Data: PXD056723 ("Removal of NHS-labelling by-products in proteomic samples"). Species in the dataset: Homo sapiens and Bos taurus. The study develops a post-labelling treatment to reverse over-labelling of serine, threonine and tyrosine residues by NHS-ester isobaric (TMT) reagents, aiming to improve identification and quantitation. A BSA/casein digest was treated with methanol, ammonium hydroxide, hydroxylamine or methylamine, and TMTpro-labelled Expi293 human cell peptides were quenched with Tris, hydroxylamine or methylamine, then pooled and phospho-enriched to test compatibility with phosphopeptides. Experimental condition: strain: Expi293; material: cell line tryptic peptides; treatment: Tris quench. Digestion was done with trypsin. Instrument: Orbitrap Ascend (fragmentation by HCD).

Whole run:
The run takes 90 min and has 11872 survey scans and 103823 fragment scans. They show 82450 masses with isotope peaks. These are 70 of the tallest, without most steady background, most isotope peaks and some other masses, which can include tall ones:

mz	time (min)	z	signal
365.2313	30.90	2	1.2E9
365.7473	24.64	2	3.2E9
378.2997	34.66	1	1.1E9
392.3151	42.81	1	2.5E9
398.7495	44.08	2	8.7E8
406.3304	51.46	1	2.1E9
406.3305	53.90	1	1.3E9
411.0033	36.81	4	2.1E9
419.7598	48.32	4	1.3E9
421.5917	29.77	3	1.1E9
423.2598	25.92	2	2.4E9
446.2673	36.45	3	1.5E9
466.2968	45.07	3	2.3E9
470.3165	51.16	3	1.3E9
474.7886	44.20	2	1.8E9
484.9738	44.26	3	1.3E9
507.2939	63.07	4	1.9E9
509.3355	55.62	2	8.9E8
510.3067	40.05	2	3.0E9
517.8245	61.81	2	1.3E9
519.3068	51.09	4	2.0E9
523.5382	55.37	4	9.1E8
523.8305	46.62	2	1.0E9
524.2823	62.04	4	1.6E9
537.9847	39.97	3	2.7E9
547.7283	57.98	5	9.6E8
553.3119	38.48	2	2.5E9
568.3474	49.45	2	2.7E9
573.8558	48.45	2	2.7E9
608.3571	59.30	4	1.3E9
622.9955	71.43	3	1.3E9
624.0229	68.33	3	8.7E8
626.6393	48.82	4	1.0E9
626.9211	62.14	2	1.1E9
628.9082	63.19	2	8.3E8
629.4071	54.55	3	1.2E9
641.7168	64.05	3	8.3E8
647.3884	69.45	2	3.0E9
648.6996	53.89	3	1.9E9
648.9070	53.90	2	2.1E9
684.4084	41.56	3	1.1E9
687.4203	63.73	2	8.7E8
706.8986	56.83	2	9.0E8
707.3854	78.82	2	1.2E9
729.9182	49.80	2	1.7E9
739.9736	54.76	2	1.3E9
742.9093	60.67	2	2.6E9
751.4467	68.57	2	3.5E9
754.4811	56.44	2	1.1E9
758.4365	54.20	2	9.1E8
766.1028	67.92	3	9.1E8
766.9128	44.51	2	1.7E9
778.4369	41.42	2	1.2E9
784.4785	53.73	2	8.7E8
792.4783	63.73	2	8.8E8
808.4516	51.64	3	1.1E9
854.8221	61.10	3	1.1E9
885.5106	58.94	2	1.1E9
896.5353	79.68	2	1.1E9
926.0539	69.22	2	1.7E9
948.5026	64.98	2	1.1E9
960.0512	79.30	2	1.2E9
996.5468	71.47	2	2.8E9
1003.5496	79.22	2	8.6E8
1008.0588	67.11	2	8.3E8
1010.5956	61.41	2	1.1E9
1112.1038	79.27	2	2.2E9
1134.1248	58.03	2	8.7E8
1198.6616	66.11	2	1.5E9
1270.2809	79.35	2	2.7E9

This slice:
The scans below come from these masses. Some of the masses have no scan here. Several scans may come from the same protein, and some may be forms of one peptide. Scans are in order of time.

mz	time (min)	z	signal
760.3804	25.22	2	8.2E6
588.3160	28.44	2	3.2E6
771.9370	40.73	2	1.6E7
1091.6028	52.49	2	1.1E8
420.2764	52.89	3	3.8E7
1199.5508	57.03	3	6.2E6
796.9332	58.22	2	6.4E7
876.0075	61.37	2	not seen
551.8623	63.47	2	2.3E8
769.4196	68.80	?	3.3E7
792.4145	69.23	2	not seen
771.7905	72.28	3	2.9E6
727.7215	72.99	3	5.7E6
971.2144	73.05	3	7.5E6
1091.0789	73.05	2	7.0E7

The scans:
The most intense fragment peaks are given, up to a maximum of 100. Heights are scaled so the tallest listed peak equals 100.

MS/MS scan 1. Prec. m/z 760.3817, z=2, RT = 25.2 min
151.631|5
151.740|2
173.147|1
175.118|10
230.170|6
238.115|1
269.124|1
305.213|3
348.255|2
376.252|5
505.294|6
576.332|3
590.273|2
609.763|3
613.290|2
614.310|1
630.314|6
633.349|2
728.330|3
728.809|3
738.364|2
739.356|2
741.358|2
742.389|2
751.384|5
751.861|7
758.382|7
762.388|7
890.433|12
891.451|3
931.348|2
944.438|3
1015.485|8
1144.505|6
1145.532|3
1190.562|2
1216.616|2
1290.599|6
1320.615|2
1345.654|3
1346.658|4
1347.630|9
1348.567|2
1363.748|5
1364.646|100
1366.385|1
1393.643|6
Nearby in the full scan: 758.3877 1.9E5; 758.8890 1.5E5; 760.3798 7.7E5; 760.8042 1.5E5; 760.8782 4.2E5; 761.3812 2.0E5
Possible peptides: {"[TMTpro]-AEAGEQPGTAER": "secure, 99%"}
Peaks accounted for:
| m/z | ion |
|---|---|
| 175.118 | y1 |
| 305.213 | intact tag |
| 348.255 | a1 |
| 376.252 | b1 |
| 505.294 | b2 |
| 576.332 | b3 |
| 613.290 | y6-NH3 |
| 630.314 | y6 |
| 633.349 | b4 |
| 741.358 | y7-NH3 |
| 751.384 | prec-H2O++ |
| 751.861 | prec-NH3++ |
| 758.382 | y7 |
| 762.388 | b5 |
| 944.438 | y9 |
| 1015.485 | y10 |
| 1144.505 | y11 |
| 1216.616 | b10 |
| 1345.654 | b11 |
| 1346.658 | b11 isotope |

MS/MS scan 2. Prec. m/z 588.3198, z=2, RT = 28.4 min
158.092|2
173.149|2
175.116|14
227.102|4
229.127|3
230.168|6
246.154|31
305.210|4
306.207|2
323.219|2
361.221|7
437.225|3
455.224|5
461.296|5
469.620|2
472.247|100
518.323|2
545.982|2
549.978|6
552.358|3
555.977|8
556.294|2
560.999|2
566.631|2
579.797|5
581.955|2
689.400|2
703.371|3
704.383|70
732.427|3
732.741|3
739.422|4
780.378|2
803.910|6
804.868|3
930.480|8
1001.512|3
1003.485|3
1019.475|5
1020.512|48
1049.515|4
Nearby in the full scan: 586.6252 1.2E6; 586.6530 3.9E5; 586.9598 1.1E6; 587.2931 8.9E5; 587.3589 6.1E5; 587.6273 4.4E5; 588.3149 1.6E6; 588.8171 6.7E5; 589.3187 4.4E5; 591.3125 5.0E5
Possible peptides: {"[TMTpro]-GVGADPEAR": "probable, 90%"}
Peaks accounted for:
| m/z | ion |
|---|---|
| 158.092 | y1-NH3 |
| 175.116 | y1 |
| 227.102 | internal PE |
| 229.127 | y2-NH3 |
| 246.154 | y2 |
| 305.210 | intact tag |
| 455.224 | y4-NH3 |
| 461.296 | b2 |
| 472.247 | y4 |
| 518.323 | b3 |
| 579.797 | prec-NH3++ |
| 704.383 | b5 |
| 930.480 | b7 |
| 1001.512 | b8 |

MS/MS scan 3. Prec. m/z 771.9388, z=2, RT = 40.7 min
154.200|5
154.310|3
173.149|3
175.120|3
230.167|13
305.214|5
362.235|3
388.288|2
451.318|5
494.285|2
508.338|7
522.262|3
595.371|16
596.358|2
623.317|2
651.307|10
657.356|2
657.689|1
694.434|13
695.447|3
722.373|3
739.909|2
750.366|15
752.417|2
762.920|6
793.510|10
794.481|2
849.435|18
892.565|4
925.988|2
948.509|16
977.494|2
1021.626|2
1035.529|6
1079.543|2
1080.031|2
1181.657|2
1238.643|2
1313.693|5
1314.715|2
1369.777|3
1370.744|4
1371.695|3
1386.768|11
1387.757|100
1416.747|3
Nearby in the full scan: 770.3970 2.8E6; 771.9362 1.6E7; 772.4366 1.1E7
Possible peptides: {"[TMTpro]-GC[Carbamidomethyl]EVVVSGK[TMTpro]": "secure, 99%"}
Peaks accounted for:
| m/z | ion |
|---|---|
| 305.214 | intact tag |
| 362.235 | b1 |
| 451.318 | y1 |
| 508.338 | y2 |
| 522.262 | b2 |
| 595.371 | y3 |
| 623.317 | a3 |
| 651.307 | b3 |
| 694.434 | y4 |
| 722.373 | a4 |
| 750.366 | b4 |
| 762.920 | prec-H2O++ |
| 793.510 | y5 |
| 849.435 | b5 |
| 892.565 | y6 |
| 948.509 | b6 |
| 1021.626 | y7 |
| 1035.529 | b7 |
| 1181.657 | y8 |

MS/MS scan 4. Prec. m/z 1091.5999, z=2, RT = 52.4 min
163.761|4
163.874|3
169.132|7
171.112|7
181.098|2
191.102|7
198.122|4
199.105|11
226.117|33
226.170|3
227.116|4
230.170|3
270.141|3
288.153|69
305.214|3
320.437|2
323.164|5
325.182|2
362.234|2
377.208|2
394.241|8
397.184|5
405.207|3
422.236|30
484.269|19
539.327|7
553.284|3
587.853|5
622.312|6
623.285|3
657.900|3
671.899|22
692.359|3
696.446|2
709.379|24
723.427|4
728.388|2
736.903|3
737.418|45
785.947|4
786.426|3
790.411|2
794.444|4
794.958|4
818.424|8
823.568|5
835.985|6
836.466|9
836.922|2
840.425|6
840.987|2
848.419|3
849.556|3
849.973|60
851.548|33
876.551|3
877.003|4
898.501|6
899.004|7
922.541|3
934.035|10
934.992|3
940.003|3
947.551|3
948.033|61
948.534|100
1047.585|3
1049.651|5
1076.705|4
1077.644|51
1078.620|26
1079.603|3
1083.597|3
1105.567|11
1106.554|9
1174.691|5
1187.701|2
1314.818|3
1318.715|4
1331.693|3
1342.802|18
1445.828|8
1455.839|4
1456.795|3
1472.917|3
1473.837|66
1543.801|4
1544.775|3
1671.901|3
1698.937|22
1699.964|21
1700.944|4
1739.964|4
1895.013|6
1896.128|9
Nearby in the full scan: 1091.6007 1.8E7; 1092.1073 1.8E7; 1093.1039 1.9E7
Possible peptides: {"[TMTpro]-GGK[TMTpro]PEPPAMPQPVPTA": "secure, 99%"}
Peaks accounted for:
| m/z | ion |
|---|---|
| 171.112 | internal PT-CO |
| 181.098 | internal PT-H2O |
| 191.102 | y2 |
| 198.122 | internal PQ-CO |
| 199.105 | internal PT |
| 226.117 | internal PQ |
| 270.141 | y3-H2O |
| 288.153 | y3 |
| 305.214 | intact tag |
| 362.234 | b1 |
| 422.236 | internal PQPV |
| 484.269 | y5 |
| 623.285 | internal PEPPAM |
| 671.899 | b8++ |
| 692.359 | y7-NH3 |
| 709.379 | y7 |
| 737.418 | b9++ |
| 785.947 | b10++ |
| 823.568 | a3 |
| 840.425 | y8 |
| 849.973 | b11++ |
| 851.548 | b3 |
| 898.501 | b12++ |
| 899.004 | b12++ isotope |
| 948.033 | b13++ |
| 948.534 | b13++ isotope |
| 1049.651 | a5 |
| 1077.644 | b5 |
| 1105.567 | y11 |
| 1174.691 | b6 |
| 1342.802 | b8 |
| 1445.828 | a9 |
| 1455.839 | b9-H2O |
| 1456.795 | b9-NH3 |
| 1473.837 | b9 |
| 1698.937 | b11 |

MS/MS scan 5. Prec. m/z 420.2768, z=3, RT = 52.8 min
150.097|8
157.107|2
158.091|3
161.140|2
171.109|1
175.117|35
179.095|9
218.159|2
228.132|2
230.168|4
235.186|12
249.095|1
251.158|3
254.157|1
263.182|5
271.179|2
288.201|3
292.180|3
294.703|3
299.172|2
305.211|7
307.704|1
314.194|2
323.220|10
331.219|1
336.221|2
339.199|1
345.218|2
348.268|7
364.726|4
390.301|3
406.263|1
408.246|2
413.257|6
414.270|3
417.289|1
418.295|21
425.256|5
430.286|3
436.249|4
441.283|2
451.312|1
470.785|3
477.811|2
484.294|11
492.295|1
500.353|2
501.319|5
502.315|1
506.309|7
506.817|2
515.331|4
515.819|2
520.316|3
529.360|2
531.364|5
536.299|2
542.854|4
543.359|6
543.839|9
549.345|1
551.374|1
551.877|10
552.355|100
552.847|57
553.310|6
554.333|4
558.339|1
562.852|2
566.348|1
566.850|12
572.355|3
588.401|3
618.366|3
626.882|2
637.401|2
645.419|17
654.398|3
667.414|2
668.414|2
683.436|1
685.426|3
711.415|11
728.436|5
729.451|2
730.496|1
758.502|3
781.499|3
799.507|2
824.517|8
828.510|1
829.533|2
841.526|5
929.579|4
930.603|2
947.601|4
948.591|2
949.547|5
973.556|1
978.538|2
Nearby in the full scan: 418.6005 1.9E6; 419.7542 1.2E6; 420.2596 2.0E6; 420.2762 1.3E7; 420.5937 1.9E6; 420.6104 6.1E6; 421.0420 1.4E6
Possible peptides: {"[TMTpro]-LLGGLAVRR": "secure, 99%"}
Peaks accounted for:
| m/z | ion |
|---|---|
| 157.107 | y1-H2O |
| 158.091 | y1-NH3 |
| 175.117 | y1 |
| 228.132 | internal LGG |
| 305.211 | intact tag |
| 307.704 | y5++ |
| 314.194 | y2-NH3 |
| 331.219 | y2 |
| 336.221 | y6++ |
| 364.726 | y7++ |
| 390.301 | a1 |
| 413.257 | y3-NH3 |
| 414.270 | prec-H2O+++ |
| 418.295 | b1 |
| 430.286 | y3 |
| 484.294 | y4-NH3 |
| 501.319 | y4 |
| 542.854 | b8++ |
| 543.359 | b8++ isotope |
| 588.401 | b3 |
| 645.419 | b4 |
| 654.398 | y6-NH3 |
| 711.415 | y7-NH3 |
| 728.436 | y7 |
| 758.502 | b5 |
| 824.517 | y8-NH3 |
| 829.533 | b6 |
| 841.526 | y8 |

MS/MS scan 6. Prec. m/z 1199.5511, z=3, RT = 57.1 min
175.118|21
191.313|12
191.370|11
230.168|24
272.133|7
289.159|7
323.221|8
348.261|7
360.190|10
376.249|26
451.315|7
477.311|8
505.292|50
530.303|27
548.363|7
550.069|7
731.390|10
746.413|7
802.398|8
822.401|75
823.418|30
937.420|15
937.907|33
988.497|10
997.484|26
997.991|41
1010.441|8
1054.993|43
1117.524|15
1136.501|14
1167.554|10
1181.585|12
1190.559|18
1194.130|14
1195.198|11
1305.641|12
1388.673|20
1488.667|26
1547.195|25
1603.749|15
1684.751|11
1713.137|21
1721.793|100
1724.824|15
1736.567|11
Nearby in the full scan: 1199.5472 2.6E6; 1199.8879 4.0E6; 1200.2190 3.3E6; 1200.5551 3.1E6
Possible peptides: {"[TMTpro]-AEPEAGEEQAGDDRDSGGPVLQFDYEAVANR": "probable, 90%"}
Peaks accounted for:
| m/z | ion |
|---|---|
| 175.118 | y1 |
| 272.133 | y2-NH3 |
| 289.159 | y2 |
| 348.261 | a1 |
| 360.190 | y3 |
| 376.249 | b1 |
| 505.292 | b2 |
| 530.303 | y5 |
| 731.390 | b4 |
| 822.401 | y7 |
| 937.420 | y8 |
| 937.907 | b15++ |
| 988.497 | b7 |
| 997.484 | y18++ |
| 997.991 | y18++ isotope |
| 1054.993 | y19++ |
| 1117.524 | b8 |
| 1136.501 | b20++ |
| 1167.554 | y22-H2O++ |
| 1488.667 | b12 |

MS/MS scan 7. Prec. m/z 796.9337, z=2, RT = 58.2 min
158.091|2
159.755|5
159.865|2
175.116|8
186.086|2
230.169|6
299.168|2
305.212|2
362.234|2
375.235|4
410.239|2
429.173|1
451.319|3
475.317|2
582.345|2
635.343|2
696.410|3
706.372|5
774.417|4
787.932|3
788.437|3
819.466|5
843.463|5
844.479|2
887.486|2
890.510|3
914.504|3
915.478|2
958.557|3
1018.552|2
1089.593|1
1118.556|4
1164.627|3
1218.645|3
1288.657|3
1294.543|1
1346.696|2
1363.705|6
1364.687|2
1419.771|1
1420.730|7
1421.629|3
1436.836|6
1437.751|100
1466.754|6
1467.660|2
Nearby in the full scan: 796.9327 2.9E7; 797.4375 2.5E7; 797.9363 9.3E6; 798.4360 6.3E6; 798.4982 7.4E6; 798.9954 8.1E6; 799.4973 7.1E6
Possible peptides: {"[TMTpro]-GLC[Carbamidomethyl]AIAQAESLR": "secure, 99%"}
Peaks accounted for:
| m/z | ion |
|---|---|
| 158.091 | y1-NH3 |
| 175.116 | y1 |
| 305.212 | intact tag |
| 362.234 | b1 |
| 375.235 | y3 |
| 475.317 | b2 |
| 635.343 | b3 |
| 706.372 | b4 |
| 774.417 | y7 |
| 787.932 | prec-H2O++ |
| 788.437 | prec-NH3++ |
| 819.466 | b5 |
| 887.486 | y8 |
| 890.510 | b6 |
| 1018.552 | b7 |
| 1089.593 | b8 |
| 1118.556 | y10 |
| 1218.645 | b9 |
| 1288.657 | b10-NH3 |

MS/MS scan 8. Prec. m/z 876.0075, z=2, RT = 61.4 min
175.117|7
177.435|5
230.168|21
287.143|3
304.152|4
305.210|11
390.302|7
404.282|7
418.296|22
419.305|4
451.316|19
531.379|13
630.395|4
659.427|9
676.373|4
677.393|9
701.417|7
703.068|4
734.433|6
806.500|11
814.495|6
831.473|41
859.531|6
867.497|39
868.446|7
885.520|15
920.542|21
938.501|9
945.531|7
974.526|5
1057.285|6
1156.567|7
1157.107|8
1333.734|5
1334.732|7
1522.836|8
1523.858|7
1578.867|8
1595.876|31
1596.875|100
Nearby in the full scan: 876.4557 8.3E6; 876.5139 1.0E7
Possible peptides: {"[TMTpro]-IIQFNPGPEK[TMTpro]": "secure, 99%"}
Peaks accounted for:
| m/z | ion |
|---|---|
| 305.210 | intact tag |
| 390.302 | a1 |
| 418.296 | b1 |
| 451.316 | y1 |
| 531.379 | b2 |
| 659.427 | b3 |
| 734.433 | y4 |
| 806.500 | b4 |
| 831.473 | y5 |
| 867.497 | prec-NH3++ |
| 920.542 | b5 |
| 945.531 | y6 |
| 1333.734 | y9 |
| 1334.732 | y9 isotope |

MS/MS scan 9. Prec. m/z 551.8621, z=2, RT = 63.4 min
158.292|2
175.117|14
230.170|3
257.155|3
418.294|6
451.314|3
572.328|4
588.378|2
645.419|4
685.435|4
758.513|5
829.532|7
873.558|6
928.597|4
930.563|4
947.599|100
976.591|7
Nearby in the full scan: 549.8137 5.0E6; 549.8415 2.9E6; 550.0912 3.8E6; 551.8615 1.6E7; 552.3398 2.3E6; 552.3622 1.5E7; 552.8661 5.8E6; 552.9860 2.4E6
Compared with scan 5, this peptide measures about 156.10 Da lighter. Shared peaks include scan 5's b1, b4, b5, b6 and y1. Shifted by that mass: scan 5's y8 to 685.435 (y7 here).
Possible peptides: {"[TMTpro]-LLGGLAVR": "probable, 85%"}
Peaks accounted for:
| m/z | ion |
|---|---|
| 175.117 | y1 |
| 257.155 | y2-NH3 |
| 418.294 | b1 |
| 645.419 | b4 |
| 685.435 | y7 |
| 758.513 | b5 |
| 829.532 | b6 |
| 928.597 | b7 |

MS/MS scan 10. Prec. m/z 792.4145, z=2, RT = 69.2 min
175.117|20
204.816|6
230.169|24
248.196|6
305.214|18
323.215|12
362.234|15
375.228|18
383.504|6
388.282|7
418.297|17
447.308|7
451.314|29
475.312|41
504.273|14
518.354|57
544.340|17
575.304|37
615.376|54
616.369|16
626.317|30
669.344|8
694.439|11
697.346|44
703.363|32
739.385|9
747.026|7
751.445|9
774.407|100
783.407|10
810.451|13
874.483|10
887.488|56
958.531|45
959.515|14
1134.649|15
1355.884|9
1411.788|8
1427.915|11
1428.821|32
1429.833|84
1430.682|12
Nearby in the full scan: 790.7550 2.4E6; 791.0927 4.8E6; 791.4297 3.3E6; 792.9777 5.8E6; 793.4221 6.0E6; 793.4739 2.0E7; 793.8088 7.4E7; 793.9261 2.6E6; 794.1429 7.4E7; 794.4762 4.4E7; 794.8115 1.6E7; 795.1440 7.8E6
Compared with scan 7, the neutral mass is about 9.04 Da lighter. Shared peaks include that scan's b1, b2, y1, y3, y7 and y8. Moved by the same mass: scan 7's b3 to 626.317, b4 to 697.346.
Possible peptides: {"[TMTpro]-GLC[Trioxidation]AIAQAESLR": "probable, 90%"}
Peaks accounted for:
| m/z | ion |
|---|---|
| 175.117 | y1 |
| 305.214 | intact tag |
| 362.234 | b1 |
| 375.228 | y3 |
| 475.312 | b2 |
| 504.273 | y4 |
| 575.304 | y5 |
| 626.317 | b3 |
| 697.346 | b4 |
| 703.363 | y6 |
| 774.407 | y7 |
| 783.407 | prec-H2O++ |
| 810.451 | b5 |
| 887.488 | y8 |
| 958.531 | y9 |

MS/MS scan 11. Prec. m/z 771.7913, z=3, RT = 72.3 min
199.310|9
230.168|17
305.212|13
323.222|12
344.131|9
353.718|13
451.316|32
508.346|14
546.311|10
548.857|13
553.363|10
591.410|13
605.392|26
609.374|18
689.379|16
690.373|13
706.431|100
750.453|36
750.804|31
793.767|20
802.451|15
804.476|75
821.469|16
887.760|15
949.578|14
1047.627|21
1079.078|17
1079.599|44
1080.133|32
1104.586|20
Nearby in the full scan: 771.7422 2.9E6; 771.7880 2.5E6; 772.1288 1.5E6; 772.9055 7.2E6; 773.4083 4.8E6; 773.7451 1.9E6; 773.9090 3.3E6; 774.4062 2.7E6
Possible peptides: {"[TMTpro]-VK[TMTpro]IM[Oxidation]LPWDPTGK[TMTpro]": "secure, 99%"}
Peaks accounted for:
| m/z | ion |
|---|---|
| 305.212 | intact tag |
| 353.718 | y4++ |
| 451.316 | y1 |
| 508.346 | y2 |
| 548.857 | b4++ |
| 605.392 | b5++ |
| 609.374 | y3 |
| 706.431 | y4 |
| 804.476 | b8++ |
| 821.469 | y5 |
| 1104.586 | y7 |

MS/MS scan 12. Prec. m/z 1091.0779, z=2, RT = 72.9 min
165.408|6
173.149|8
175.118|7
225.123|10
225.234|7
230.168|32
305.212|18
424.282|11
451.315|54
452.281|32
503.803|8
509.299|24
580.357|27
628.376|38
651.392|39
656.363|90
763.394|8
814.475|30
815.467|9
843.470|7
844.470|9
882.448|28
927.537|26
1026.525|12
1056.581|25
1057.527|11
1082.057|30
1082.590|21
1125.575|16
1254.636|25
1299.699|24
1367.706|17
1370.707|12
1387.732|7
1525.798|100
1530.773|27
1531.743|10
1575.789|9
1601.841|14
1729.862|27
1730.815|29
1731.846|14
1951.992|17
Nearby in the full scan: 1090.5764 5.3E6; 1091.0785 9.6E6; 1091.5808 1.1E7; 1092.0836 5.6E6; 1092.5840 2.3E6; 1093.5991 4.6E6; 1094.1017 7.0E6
Possible peptides: {"[TMTpro]-FGFPEGSVELYAEK[TMTpro]": "secure, 99%"}
Peaks accounted for:
| m/z | ion |
|---|---|
| 305.212 | intact tag |
| 424.282 | a1 |
| 451.315 | y1 |
| 452.281 | b1 |
| 509.299 | b2 |
| 580.357 | y2 |
| 628.376 | a3 |
| 651.392 | y3 |
| 656.363 | b3 |
| 763.394 | y11++ |
| 814.475 | y4 |
| 882.448 | b5 |
| 927.537 | y5 |
| 1026.525 | b7 |
| 1056.581 | y6 |
| 1082.057 | prec-H2O++ |
| 1082.590 | prec-NH3++ |
| 1125.575 | b8 |
| 1254.636 | b9 |
| 1299.699 | y9 |
| 1367.706 | b10 |
| 1525.798 | y11 |
| 1530.773 | b11 |
| 1601.841 | b12 |
| 1729.862 | y13 |
| 1730.815 | b13 |

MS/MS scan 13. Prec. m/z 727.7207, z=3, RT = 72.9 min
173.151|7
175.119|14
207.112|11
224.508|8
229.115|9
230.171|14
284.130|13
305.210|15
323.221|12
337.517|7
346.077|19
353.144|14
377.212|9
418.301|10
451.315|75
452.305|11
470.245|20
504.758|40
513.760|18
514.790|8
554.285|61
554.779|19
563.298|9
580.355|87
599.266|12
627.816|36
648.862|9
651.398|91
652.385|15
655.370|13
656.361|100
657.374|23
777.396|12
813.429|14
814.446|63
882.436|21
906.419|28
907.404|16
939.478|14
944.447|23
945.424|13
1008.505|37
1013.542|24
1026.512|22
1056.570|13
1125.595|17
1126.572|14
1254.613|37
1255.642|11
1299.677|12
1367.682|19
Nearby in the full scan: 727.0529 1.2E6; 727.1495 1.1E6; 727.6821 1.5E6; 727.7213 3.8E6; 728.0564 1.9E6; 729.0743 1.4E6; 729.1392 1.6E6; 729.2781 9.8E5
The same neutral mass as scan 12, at another charge and at about the same time. Shared peaks include that scan's b8, b9, b10, y1, y2, y3, y6 and y9.
Possible peptides: {"[TMTpro]-FGFPEGSVELYAEK[TMTpro]": "secure, 99%"}
Peaks accounted for:
| m/z | ion |
|---|---|
| 229.115 | internal VE |
| 305.210 | intact tag |
| 451.315 | y1 |
| 580.355 | y2 |
| 651.398 | y3 |
| 656.361 | b3 |
| 814.446 | y4 |
| 939.478 | b6 |
| 1008.505 | b7-H2O |
| 1026.512 | b7 |
| 1056.570 | y6 |
| 1125.595 | b8 |
| 1254.613 | b9 |
| 1299.677 | y9 |
| 1367.682 | b10 |

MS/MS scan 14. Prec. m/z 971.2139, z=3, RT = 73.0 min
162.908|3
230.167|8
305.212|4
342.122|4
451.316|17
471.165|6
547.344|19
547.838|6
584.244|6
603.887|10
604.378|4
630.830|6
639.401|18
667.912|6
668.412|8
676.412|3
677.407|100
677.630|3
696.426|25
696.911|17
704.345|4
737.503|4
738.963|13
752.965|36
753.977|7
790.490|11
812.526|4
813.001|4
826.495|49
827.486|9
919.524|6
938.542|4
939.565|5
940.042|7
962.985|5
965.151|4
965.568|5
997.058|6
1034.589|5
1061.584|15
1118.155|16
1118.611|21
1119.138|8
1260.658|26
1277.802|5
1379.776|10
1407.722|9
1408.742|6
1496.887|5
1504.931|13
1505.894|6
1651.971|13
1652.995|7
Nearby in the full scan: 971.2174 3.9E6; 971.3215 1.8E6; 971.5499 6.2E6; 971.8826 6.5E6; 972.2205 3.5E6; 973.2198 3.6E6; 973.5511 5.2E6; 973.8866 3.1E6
Possible peptides: {"[TMTpro]-K[TMTpro]LQDLAGGIFPEDEIPEK[TMTpro]": "secure, 99%"}
Peaks accounted for:
| m/z | ion |
|---|---|
| 305.212 | intact tag |
| 451.316 | y1 |
| 471.165 | internal PEDE |
| 547.344 | b4++ |
| 603.887 | b5++ |
| 630.830 | y8++ |
| 639.401 | b6++ |
| 667.912 | b7++ |
| 668.412 | b7++ isotope |
| 677.407 | y3 |
| 696.426 | b8++ |
| 737.503 | b1 |
| 752.965 | b9++ |
| 790.490 | y4 |
| 826.495 | b10++ |
| 919.524 | y5 |
| 939.565 | b12++ |
| 997.058 | b13++ |
| 1061.584 | b14++ |
| 1260.658 | y8 |
| 1277.802 | b6 |
| 1407.722 | y9 |
| 1504.931 | b9 |
| 1651.971 | b10 |

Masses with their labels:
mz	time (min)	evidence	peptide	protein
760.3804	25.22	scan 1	[TMTpro]-AEAGEQPGTAER	RRP1
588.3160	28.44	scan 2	[TMTpro]-GVGADPEAR	RRP1
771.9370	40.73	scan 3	[TMTpro]-GC[Carbamidomethyl]EVVVSGK[TMTpro]	RPS3
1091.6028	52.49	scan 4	[TMTpro]-GGK[TMTpro]PEPPAMPQPVPTA	RPS3
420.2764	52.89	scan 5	[TMTpro]-LLGGLAVRR	RPS3
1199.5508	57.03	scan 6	[TMTpro]-AEPEAGEEQAGDDRDSGGPVLQFDYEAVANR	RRP1
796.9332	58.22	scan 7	[TMTpro]-GLC[Carbamidomethyl]AIAQAESLR	RPS3
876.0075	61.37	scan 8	[TMTpro]-IIQFNPGPEK[TMTpro]	GNPDA1
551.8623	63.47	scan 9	[TMTpro]-LLGGLAVR	RPS3
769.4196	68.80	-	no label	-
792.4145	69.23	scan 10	[TMTpro]-GLC[Trioxidation]AIAQAESLR	RPS3
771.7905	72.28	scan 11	[TMTpro]-VK[TMTpro]IM[Oxidation]LPWDPTGK[TMTpro]	RPS3
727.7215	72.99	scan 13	[TMTpro]-FGFPEGSVELYAEK[TMTpro]	RPS3
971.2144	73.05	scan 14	[TMTpro]-K[TMTpro]LQDLAGGIFPEDEIPEK[TMTpro]	RRP1
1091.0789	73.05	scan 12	[TMTpro]-FGFPEGSVELYAEK[TMTpro]	RPS3

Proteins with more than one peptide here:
- Scans 1, 2, 6 and 14: 4 peptides of Ribosomal RNA processing protein 1 homolog A (RRP1, P56182). These scans cover residues 276-306, 330-347 and 395-415 of its 461 residues.
- Scans 3, 4, 5, 7, 9, 10, 11, 12 and 13: 7 peptides of Small ribosomal subunit protein uS3 (RPS3, P23396). These scans cover residues 77-90, 95-106, 109-117, 133-141, 186-197 and 228-243 of its 243 residues.